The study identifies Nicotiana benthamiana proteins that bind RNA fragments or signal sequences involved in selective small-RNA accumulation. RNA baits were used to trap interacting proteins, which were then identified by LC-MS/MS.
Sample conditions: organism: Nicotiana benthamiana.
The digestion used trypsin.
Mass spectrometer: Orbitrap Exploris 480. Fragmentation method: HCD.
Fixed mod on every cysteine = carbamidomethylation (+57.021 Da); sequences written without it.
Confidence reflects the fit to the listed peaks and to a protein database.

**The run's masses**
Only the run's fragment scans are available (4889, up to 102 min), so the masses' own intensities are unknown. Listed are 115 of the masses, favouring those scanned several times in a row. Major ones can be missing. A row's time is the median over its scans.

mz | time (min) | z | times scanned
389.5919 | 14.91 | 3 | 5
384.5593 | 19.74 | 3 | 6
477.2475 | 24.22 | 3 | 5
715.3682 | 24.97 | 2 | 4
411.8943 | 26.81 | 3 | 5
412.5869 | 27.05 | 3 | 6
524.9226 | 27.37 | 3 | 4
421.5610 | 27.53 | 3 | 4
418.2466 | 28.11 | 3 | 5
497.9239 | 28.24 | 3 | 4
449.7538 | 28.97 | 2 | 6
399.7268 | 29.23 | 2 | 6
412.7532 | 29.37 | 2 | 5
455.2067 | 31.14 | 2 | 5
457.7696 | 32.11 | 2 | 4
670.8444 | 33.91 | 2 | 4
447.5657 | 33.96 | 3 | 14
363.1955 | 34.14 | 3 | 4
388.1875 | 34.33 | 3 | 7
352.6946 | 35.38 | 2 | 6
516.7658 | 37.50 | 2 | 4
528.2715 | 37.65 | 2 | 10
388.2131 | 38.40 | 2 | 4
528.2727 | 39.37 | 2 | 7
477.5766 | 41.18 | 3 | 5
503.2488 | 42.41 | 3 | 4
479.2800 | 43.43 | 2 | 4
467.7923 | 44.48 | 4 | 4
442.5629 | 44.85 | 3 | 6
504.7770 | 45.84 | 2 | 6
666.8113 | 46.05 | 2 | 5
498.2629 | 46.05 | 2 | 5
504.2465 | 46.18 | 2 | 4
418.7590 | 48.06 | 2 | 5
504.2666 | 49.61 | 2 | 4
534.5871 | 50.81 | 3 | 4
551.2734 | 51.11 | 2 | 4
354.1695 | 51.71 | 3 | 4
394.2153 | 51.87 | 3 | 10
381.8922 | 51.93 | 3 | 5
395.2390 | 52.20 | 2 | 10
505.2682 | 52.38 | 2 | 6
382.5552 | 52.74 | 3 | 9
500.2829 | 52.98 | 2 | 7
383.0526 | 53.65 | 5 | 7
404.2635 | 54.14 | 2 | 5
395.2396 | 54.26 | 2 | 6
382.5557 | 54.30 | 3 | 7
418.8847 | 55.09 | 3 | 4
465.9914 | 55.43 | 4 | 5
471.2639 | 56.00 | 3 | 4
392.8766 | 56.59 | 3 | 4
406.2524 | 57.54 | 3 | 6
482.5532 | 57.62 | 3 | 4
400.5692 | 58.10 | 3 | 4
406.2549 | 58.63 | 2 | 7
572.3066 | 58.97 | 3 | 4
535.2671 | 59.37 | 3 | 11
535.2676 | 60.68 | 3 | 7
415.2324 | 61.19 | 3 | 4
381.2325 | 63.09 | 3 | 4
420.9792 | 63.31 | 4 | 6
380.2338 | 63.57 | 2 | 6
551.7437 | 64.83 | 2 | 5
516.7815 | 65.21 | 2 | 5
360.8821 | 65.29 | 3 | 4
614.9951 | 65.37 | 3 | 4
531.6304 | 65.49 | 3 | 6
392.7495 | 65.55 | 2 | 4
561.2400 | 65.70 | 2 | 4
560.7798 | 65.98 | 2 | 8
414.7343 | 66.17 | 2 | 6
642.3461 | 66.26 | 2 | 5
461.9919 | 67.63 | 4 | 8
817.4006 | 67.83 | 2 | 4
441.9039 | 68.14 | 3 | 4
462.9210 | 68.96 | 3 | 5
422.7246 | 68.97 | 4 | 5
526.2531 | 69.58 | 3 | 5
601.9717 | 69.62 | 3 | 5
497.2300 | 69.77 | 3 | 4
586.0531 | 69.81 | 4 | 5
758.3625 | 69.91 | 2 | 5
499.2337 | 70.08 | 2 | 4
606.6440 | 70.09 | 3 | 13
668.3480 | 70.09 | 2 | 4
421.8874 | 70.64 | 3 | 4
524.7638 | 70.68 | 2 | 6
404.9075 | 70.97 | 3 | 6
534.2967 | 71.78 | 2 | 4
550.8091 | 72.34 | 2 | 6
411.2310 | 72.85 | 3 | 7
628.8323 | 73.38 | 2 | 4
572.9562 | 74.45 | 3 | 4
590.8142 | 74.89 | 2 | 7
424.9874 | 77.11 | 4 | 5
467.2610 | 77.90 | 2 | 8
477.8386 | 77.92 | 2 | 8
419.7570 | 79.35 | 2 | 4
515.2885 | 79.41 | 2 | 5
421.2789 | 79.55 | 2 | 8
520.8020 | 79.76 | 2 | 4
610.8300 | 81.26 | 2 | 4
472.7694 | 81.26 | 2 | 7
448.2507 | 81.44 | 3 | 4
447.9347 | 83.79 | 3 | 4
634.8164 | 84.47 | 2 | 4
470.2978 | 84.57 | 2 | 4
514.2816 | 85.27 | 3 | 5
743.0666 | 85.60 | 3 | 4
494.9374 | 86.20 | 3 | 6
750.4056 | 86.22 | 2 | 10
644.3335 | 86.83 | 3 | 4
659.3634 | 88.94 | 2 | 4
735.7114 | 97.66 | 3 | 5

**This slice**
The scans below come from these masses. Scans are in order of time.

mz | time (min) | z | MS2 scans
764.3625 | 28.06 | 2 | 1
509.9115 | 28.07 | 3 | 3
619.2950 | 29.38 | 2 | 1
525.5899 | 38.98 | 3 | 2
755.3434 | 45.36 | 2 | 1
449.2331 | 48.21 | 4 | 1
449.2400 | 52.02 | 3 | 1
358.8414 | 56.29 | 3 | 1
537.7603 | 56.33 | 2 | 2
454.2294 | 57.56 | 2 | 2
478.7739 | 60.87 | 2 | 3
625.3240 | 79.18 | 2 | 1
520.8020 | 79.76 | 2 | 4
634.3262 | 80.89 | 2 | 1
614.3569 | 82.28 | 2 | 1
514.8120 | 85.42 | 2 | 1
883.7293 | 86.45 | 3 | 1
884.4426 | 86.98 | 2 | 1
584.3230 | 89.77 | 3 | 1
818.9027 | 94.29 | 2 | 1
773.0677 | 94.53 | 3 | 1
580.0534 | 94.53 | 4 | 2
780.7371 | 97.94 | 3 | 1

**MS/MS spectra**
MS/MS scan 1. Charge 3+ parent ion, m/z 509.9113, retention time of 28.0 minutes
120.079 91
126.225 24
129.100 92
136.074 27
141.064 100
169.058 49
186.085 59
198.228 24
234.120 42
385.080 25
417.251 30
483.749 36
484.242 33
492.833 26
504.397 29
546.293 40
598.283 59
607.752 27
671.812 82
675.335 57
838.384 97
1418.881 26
Assignment: ANFNDKYEENRK, secure, 99%
Explained peaks:
y6 838.384
y1-18 129.100
imm(F) 120.079
y10^2 671.812
y9^2 598.283
b2 186.085
y5 675.335
b2-17 169.058
y4 546.293
y7^2 483.749
y3 417.251
imm(Y) 136.074

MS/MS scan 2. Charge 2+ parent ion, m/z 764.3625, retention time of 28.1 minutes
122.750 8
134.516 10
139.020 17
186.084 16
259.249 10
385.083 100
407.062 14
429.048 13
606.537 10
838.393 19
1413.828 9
Assignment: ANFNDKYEENRK, uncertain, 60%
Explained peaks:
y6 838.393
b2 186.084

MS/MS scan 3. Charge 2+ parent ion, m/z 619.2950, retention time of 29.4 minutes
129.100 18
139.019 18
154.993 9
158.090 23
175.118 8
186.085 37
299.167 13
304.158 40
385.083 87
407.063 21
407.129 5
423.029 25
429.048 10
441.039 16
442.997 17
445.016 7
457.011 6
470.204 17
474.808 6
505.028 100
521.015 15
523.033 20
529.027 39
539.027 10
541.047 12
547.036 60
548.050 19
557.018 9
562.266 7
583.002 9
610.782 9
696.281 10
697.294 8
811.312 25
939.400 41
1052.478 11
Assignment: NAIKDNYDER, secure, 99%
Explained peaks:
y7 939.400
y2 304.158
b2 186.085
y6 811.312
a2 158.090
y7^2 470.204
b3 299.167
y8 1052.478
y5 696.281
y1 175.118
y9^2 562.266

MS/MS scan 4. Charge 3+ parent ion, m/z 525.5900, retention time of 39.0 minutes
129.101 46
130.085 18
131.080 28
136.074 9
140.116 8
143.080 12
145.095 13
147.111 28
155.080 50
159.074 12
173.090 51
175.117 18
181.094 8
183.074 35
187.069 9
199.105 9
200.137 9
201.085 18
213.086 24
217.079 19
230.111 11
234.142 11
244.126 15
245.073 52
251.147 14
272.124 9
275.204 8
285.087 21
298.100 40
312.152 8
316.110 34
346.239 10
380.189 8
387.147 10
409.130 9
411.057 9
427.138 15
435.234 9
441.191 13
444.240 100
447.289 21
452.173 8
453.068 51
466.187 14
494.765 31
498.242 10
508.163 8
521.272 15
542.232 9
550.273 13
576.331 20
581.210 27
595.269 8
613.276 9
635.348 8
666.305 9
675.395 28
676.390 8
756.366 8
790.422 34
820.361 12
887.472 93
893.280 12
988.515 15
Assignment: EADEAATPDVETAKK, secure, 99%
Explained peaks:
y8^2 444.240
y8 887.472
internal-DE 245.073
a2 173.090
y1-18 129.101
b3-18 298.100
b2-18 183.074
b3 316.110
y7 790.422
y9^2 494.765
y1 147.111
y6 675.395
internal-PD 213.086
y4 447.289
y5 576.331
internal-DE-28 217.079
y1-17 130.085
b2 201.085
b4-18 427.138
y10-18^2 521.272
internal-AAT 244.126
y9 988.515
internal-PDVE 441.191
internal-AD-28 159.074
internal-AA 143.080
internal-ADEA 387.147
y3 346.239
y8-18^2 435.234
internal-PDVETA 613.276
internal-TP 199.105
internal-AD 187.069
internal-AK 200.137
internal-TP-18 181.094
internal-PDV 312.152
y2 275.204

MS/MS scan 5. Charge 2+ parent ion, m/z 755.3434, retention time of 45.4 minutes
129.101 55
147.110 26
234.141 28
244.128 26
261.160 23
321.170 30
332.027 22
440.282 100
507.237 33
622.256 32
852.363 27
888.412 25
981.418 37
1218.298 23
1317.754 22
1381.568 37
Assignment: KDADVEMVDADSSK, secure, 99%
Explained peaks:
y1-18 129.101
y13 1381.568
y9 981.418
y5 507.237
y6 622.256
y3 321.170
y2 234.141
y8 852.363
y1 147.110
b2 244.128
b8 888.412

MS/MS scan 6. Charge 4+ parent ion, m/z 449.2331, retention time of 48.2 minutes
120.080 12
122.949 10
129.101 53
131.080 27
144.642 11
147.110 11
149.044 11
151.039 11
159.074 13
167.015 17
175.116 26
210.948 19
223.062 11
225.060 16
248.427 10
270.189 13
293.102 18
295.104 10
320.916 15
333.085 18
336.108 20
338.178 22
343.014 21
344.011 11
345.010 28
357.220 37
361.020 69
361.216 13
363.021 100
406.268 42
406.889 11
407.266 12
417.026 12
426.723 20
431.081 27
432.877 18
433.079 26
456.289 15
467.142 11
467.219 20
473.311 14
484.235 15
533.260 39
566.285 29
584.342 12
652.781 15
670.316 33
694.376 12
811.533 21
Assignment: RISVQNEDGTKVEYR, secure, 99%
Explained peaks:
b3 357.220
y4 566.285
y1 175.116
y2 338.178
y7^2 426.723
y3 467.219
y8^2 484.235
b4 456.289
b2 270.189
b5 584.342
y5 694.376

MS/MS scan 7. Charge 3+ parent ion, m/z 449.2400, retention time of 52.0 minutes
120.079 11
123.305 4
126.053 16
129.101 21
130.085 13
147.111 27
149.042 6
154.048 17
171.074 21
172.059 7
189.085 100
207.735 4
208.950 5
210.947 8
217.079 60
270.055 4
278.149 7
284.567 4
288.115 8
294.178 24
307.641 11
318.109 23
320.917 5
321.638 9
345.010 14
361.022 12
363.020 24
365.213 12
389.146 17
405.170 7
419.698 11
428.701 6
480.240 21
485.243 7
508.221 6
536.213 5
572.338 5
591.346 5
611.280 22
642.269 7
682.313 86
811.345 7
Assignment: unknown

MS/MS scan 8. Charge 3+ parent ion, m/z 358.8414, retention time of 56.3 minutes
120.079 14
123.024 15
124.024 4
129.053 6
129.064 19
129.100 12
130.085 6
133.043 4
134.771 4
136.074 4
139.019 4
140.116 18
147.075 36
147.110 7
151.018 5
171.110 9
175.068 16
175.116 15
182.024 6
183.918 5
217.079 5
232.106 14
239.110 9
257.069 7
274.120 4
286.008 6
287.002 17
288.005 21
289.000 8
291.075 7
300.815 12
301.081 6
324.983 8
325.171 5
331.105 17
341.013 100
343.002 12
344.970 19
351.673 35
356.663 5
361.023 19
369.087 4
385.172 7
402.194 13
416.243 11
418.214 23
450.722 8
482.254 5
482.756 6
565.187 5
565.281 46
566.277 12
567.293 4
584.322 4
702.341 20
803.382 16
Assignment: SSPTHFGWR, secure, 99%
Explained peaks:
y4 565.281
a2 147.075
y5^2 351.673
y3 418.214
y5 702.341
b2 175.068
y6 803.382
y1 175.116
imm(F) 120.079
y6^2 402.194
y7^3 300.815
y7^2 450.722

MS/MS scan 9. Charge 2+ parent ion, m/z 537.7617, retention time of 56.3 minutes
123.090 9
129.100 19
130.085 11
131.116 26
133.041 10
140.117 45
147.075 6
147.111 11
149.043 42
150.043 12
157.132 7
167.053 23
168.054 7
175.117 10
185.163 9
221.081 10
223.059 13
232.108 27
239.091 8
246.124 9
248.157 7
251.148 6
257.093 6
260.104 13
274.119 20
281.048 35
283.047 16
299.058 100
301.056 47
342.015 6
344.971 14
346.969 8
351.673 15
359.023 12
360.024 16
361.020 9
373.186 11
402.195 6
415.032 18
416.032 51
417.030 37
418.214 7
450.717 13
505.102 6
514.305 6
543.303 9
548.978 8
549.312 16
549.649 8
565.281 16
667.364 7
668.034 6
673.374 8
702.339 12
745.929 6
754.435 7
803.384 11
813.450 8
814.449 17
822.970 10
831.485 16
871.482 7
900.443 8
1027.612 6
The same neutral mass as scan 8, in a different charge state and at about the same time. The peaks in common include that scan's y1, y3, y4, y5, y5^2, y6, y6^2 and y7^2.
Assignment: SSPTHFGWR, probable, 90%
Explained peaks:
y4 565.281
y5^2 351.673
y7^2 450.717
y5 702.339
y6 803.384
y1 175.117
y7 900.443
y3 418.214
a2 147.075
y6^2 402.195

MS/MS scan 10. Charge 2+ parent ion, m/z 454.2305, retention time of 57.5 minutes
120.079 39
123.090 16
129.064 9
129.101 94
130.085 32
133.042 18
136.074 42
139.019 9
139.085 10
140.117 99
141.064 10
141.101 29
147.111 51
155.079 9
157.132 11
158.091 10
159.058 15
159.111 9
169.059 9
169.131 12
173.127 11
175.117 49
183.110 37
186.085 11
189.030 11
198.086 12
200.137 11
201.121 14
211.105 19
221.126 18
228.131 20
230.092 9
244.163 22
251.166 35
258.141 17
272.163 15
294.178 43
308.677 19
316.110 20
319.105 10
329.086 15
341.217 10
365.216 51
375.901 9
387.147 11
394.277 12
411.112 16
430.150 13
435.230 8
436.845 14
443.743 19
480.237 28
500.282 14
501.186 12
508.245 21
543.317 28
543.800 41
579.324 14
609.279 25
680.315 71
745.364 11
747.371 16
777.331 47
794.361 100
Assignment: INAEDAFK, secure, 99%
Explained peaks:
y7 794.361
y1-18 129.101
y6 680.315
y1 147.111
y3 365.216
y7-17 777.331
y2 294.178
imm(F) 120.079
y1-17 130.085
y4 480.237
y5 609.279
b2 228.131
internal-AED 316.110
b2-17 211.105
internal-NAED 430.150
internal-AEDA 387.147
a2 200.137

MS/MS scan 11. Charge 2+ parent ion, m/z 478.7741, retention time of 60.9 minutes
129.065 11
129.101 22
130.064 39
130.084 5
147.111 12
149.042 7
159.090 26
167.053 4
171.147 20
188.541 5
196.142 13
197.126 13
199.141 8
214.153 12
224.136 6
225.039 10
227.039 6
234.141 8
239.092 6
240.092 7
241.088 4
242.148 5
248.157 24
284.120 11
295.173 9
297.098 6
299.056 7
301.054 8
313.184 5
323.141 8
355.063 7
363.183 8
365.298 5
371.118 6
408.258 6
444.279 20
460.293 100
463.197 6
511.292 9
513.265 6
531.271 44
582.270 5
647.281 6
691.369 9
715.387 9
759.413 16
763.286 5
Assignment: QLALPADTK, secure, 99%
Explained peaks:
y5 531.271
y2 248.157
y1-18 129.101
y1 147.111
a2 214.153
internal-PAD 284.120
y7 715.387
b7-18 691.369
b3-18 295.173
y3 363.183
b4-18 408.258
b2-18 224.136
y5-18 513.265
b2 242.148
b3 313.184
y1-17 130.084

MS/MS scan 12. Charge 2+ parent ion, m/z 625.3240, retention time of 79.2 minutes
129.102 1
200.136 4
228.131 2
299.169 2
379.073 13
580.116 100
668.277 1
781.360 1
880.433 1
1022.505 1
Assignment: NLAAVIYNDEK, probable, 90%
Explained peaks:
a2 200.136
b2 228.131
b3 299.169
y9 1022.505
y5 668.277
y6 781.360
y1-18 129.102
y7 880.433

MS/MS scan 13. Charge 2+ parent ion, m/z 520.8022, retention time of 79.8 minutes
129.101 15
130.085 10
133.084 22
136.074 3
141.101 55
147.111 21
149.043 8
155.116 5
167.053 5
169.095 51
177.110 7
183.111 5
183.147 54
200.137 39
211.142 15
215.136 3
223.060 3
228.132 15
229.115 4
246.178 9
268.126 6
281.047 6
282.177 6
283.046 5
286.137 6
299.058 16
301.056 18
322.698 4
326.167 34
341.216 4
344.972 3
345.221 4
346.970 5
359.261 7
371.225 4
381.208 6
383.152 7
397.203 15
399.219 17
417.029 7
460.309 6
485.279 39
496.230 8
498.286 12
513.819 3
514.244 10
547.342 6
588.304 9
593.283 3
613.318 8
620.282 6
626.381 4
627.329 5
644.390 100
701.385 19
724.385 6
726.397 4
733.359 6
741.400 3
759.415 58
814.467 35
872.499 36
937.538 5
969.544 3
Assignment: APIDPSTLVK, uncertain, 50% or APLDPSTLVK, uncertain, 50%
I/L variants: identical fragment masses.
Explained peaks (top candidate):
y6 644.390
y7 759.415
a2 141.101
internal-PI-28 183.147
b2 169.095
y9^2 485.279
y8 872.499
internal-PID 326.167
y1 147.111
internal-PSTL 399.219
b4 397.203
y1-18 129.101
internal-PI 211.142
internal-PSTLV 498.286
y1-17 130.085
y2 246.178
y3 359.261
internal-PST-18 268.126
internal-PST 286.137
y4 460.309
b3 282.177
y5 547.342
internal-ID 229.115
y6-18 626.381
y6^2 322.698
y9 969.544
y7-18 741.400
internal-TL 215.136

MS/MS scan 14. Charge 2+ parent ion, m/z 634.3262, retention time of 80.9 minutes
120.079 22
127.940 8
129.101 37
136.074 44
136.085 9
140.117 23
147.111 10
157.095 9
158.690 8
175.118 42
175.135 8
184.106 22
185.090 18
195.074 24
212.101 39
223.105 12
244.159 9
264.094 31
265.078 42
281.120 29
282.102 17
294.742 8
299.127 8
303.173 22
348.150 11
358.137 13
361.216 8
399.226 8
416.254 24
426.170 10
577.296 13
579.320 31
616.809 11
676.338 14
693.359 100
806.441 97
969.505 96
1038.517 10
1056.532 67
Assignment: NPSYINYIQR, secure, 99%
Explained peaks:
y5 693.359
y6 806.441
y7 969.505
y8 1056.532
imm(Y) 136.074
y1 175.118
b2 212.101
y4 579.320
b3-18 281.120
b2-17 195.074
y3 416.254
a2 184.106
y2 303.173
internal-PS 185.090
b3-17 282.102
y5-17 676.338
y9^2 577.296
internal-PSY 348.150
y8-18 1038.517
internal-PS-28 157.095
y3-17 399.226
b3 299.127

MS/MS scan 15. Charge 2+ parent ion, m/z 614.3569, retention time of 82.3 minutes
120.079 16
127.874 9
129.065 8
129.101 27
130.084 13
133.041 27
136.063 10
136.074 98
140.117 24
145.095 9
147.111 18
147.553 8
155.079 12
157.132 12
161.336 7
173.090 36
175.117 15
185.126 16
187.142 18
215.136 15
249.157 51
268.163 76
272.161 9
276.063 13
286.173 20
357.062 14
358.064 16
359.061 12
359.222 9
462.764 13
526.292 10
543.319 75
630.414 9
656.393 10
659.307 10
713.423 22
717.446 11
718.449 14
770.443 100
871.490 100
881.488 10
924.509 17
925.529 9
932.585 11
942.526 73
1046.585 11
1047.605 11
Assignment: ATIATGGLPLTGR, secure, 99%
Explained peaks:
y8 770.443
y9 871.490
b3-18 268.163
y5 543.319
y10 942.526
b2 173.090
y7 713.423
b3 286.173
internal-TI-28 187.142
y10-18 924.509
internal-IA 185.126
y1 175.117
internal-TI 215.136
y10-18^2 462.764
b2-18 155.079
internal-IA-28 157.132
y5-17 526.292
a2 145.095

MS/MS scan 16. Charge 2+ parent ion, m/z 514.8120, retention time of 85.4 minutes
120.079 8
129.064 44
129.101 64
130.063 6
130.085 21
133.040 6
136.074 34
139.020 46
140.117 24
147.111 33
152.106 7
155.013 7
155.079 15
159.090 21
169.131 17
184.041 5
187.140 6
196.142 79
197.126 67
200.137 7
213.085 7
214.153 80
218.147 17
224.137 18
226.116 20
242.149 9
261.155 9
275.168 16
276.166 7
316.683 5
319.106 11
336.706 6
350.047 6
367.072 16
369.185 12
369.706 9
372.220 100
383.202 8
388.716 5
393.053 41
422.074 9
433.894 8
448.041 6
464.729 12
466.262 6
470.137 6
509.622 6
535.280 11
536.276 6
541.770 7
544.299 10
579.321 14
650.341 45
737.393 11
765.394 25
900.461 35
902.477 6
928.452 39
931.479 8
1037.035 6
Assignment: no peptide assigned

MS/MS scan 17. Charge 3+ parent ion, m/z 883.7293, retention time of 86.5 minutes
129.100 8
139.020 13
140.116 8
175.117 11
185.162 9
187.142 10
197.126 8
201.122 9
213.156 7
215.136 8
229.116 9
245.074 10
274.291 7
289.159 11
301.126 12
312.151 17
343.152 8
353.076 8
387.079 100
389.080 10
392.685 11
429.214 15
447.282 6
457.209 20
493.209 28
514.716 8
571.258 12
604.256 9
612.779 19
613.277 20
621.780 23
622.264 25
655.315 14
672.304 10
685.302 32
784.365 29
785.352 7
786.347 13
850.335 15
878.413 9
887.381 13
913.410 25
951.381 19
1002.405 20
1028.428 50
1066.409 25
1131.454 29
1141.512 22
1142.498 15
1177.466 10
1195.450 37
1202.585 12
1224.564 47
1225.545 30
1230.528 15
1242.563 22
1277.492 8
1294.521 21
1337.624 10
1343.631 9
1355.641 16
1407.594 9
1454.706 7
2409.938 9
Assignment: HYGVNNVEDLTLVEDTNNEGM(+15.99)NR, secure, 99%
Explained peaks:
b9 1028.428
b11-18 1224.564
y10 1195.450
b6 685.302
b11-17 1225.545
b7 784.365
y10-64 1131.454
y4 493.209
b8 913.410
y5 622.264
y9 1066.409
b11^2 621.780
b11 1242.563
b10 1141.512
y11 1294.521
b8^2 457.209
y9-64 1002.405
b11-17^2 613.277
y8 951.381
b11-18^2 612.779
b12 1355.641
y7 850.335
y11-64 1230.528
y4-64 429.214
y8-64 887.381
b2 301.126
b5 571.258
y2 289.159
b7^2 392.685
y1 175.117
internal-ED 245.074
b12-18 1337.624
internal-LT-28 187.142
internal-LV-28 185.162
internal-VE-28 201.122
y12 1407.594
internal-VE 229.116
y11-17 1277.492
b6^2 343.152
b9^2 514.716
internal-LT-18 197.126
internal-LT 215.136
b13 1454.706
internal-LV 213.156

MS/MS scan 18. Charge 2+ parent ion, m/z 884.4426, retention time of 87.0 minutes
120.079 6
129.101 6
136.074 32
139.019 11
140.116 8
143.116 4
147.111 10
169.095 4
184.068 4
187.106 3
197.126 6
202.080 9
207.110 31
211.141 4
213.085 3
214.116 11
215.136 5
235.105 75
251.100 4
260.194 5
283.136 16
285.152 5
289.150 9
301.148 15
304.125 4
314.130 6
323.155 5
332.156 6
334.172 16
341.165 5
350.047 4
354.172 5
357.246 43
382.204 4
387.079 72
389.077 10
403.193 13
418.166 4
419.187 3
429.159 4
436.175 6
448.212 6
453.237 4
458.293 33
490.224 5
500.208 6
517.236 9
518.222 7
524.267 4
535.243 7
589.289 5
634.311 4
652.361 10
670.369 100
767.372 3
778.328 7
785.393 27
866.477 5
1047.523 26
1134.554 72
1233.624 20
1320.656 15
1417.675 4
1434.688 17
Assignment: YAVNSVSYVDPDTPLK, secure, 99%
Explained peaks:
y6 670.369
b2 235.105
y10 1134.554
y3 357.246
y4 458.293
imm(Y) 136.074
a2 207.110
y7 785.393
y9 1047.523
y11 1233.624
y13 1434.688
internal-VNS-18 283.136
b3 334.172
internal-VNS 301.148
y12 1320.656
internal-VN 214.116
y6-18 652.361
y1 147.111
internal-NS 202.080
b5-18 517.236
b5-17 518.222
b5 535.243
y1-18 129.101
b4 448.212
internal-PDT 314.130
internal-AVN 285.152
y2 260.194
b6 634.311
internal-NS-18 184.068
internal-DPDT 429.159
y9^2 524.267
internal-PL 211.141
internal-SV-18 169.095
y13-17 1417.675
internal-SY 251.100
internal-DP 213.085
internal-SV 187.106

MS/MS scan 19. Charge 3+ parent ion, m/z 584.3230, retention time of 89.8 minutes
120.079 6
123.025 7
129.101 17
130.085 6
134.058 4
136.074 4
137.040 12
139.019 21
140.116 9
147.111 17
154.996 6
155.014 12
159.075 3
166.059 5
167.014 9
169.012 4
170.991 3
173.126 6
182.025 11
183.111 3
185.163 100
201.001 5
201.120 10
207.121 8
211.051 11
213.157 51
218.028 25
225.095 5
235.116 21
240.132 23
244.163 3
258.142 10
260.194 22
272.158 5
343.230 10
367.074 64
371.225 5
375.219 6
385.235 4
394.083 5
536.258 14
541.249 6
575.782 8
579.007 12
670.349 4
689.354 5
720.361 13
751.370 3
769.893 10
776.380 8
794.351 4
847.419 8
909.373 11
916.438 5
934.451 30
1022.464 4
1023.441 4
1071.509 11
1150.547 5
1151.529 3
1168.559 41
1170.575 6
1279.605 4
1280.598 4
Assignment: VLVTGLPHSASWQDLK, secure, 99%
Explained peaks:
a2 185.163
b2 213.157
y10 1168.559
y8 934.451
internal-VTG-18 240.132
y2 260.194
internal-PH 235.116
y1-18 129.101
y1 147.111
y9^2 536.258
y13^2 720.361
y9 1071.509
internal-VT 201.120
y14^2 769.893
internal-VTG 258.142
y6 776.380
y10-18^2 575.782
internal-PH-28 207.121
y7 847.419
internal-VT-28 173.126
y3 375.219
y1-17 130.085
y5 689.354
y8-18 916.438
y10-18 1150.547
internal-TGL 272.158
internal-HS 225.095
internal-LVTG 371.225
y10-17 1151.529
internal-TG 159.075
internal-VT-18 183.111

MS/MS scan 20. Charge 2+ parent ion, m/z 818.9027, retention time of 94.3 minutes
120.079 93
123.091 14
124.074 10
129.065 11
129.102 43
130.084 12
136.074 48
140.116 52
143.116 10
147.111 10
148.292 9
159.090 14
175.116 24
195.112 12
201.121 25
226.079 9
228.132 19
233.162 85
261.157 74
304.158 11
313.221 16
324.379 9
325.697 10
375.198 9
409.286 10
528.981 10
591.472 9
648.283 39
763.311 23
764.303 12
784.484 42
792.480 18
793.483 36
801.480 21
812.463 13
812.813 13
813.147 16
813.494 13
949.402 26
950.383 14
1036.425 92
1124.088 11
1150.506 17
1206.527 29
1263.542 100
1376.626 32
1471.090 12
Assignment: LFIGGISWDTNEER, secure, 99%
Explained peaks:
y11 1263.542
imm(F) 120.079
y8 1036.425
a2 233.162
b2 261.157
y5 648.283
y12 1376.626
y10 1206.527
y7 949.402
internal-IS 201.121
y1 175.116
y6 763.311
internal-IGG 228.132
imm(W) 159.090
y2 304.158
internal-FIGG 375.198

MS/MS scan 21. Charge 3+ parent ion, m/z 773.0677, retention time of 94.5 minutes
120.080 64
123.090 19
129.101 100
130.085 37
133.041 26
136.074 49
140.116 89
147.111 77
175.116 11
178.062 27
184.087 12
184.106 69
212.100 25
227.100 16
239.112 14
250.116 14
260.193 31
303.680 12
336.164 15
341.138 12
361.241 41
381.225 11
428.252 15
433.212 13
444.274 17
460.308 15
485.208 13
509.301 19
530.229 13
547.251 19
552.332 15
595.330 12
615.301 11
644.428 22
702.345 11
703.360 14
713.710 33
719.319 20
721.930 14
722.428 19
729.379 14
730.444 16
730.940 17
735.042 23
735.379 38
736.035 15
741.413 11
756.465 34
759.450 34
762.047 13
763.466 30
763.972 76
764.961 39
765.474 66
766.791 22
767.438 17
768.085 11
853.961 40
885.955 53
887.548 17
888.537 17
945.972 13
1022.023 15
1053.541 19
Assignment: NPPTHPSYFEM(+15.99)IKDAIVTLK, probable, 90%
Explained peaks:
y1-18 129.101
y1 147.111
a2 184.106
imm(F) 120.080
y15^2 885.955
imm(Y) 136.074
y3 361.241
y15-64^2 853.961
y19^3 iso1 735.379
y1-17 130.085
y7 759.450
y2 260.193
b2 212.100
y19^3 735.042
y6 644.428
y18^2 1053.541
b5 547.251
y8^2 444.274
y8 887.548
y4 460.308
internal-PTH 336.164
b5-17 530.229
internal-PPTH 433.212
internal-HPSY 485.208
y16-17^2 945.972

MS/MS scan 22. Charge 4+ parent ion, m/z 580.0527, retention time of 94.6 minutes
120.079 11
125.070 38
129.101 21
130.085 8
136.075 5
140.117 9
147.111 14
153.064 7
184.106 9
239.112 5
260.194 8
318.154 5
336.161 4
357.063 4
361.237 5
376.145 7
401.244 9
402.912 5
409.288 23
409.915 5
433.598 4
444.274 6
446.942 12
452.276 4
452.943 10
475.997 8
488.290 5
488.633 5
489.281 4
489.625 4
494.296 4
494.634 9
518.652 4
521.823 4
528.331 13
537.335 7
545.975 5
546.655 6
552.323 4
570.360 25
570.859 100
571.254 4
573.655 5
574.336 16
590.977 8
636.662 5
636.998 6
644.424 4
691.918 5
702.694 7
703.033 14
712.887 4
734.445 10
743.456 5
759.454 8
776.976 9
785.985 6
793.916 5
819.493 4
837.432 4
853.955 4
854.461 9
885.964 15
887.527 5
Same neutral mass as scan 21, at another charge and at about the same time. Recurring here: that scan's y1, y2, y3, y6, y7, y8^2 and y15^2.
Assignment: NPPTHPSYFEM(+15.99)IKDAIVTLK, secure, 99%
Explained peaks:
y1-18 129.101
y10^2 574.336
y15^2 885.964
y18^3 iso1 703.033
y1 147.111
imm(F) 120.079
a2 184.106
y1-17 130.085
y15^3 590.977
y2 260.194
y7 759.454
y18^3 702.694
y16^3 iso1 636.998
y8^2 444.274
imm(Y) 136.075
internal-PTH-18 318.154
y16^3 636.662
y13^2 793.916
y3 361.237
y6 644.424
y14^2 837.432
internal-PTH 336.161

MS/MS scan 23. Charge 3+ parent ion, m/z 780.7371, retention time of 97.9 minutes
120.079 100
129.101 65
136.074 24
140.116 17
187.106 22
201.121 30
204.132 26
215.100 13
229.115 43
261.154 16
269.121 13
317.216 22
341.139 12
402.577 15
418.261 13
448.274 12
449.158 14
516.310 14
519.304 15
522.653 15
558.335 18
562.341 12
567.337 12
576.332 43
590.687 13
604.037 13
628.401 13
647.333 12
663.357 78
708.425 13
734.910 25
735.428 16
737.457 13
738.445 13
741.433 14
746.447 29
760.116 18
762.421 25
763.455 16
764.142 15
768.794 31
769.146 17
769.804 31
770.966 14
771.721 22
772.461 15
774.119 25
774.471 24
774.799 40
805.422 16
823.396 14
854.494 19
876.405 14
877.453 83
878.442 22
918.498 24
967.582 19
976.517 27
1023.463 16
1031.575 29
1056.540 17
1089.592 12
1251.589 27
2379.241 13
Assignment: LDFGELFKEGDLVDVSGTTIGK, secure, 99%
Explained peaks:
imm(F) 120.079
y9 877.453
y7 663.357
y1-18 129.101
b2 229.115
y6 576.332
a2 201.121
y10 976.517
b11 1251.589
y2 204.132
y8 762.421
y2-17 187.106
y3 317.216
y20^2 1056.540
y5 519.304
y4 418.261
y11 1089.592

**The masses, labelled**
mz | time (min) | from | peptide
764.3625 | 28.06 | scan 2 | ANFNDKYEENRK (uncertain)
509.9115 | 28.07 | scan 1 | ANFNDKYEENRK
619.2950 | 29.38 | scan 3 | NAIKDNYDER
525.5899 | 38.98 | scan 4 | EADEAATPDVETAKK
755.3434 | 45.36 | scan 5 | KDADVEMVDADSSK
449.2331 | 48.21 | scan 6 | RISVQNEDGTKVEYR
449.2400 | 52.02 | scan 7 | unassigned
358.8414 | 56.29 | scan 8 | SSPTHFGWR
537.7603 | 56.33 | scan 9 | SSPTHFGWR
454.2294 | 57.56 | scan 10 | INAEDAFK
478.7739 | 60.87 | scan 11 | QLALPADTK
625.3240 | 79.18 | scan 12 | NLAAVIYNDEK
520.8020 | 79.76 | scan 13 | APIDPSTLVK (I or L uncertain)
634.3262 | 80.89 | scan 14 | NPSYINYIQR
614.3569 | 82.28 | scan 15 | ATIATGGLPLTGR
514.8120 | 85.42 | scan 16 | unassigned
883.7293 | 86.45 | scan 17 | HYGVNNVEDLTLVEDTNNEGM(+15.99)NR
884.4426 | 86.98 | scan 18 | YAVNSVSYVDPDTPLK
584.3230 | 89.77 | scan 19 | VLVTGLPHSASWQDLK
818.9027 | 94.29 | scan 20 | LFIGGISWDTNEER
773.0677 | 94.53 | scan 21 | NPPTHPSYFEM(+15.99)IKDAIVTLK
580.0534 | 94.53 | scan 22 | NPPTHPSYFEM(+15.99)IKDAIVTLK
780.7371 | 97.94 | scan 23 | LDFGELFKEGDLVDVSGTTIGK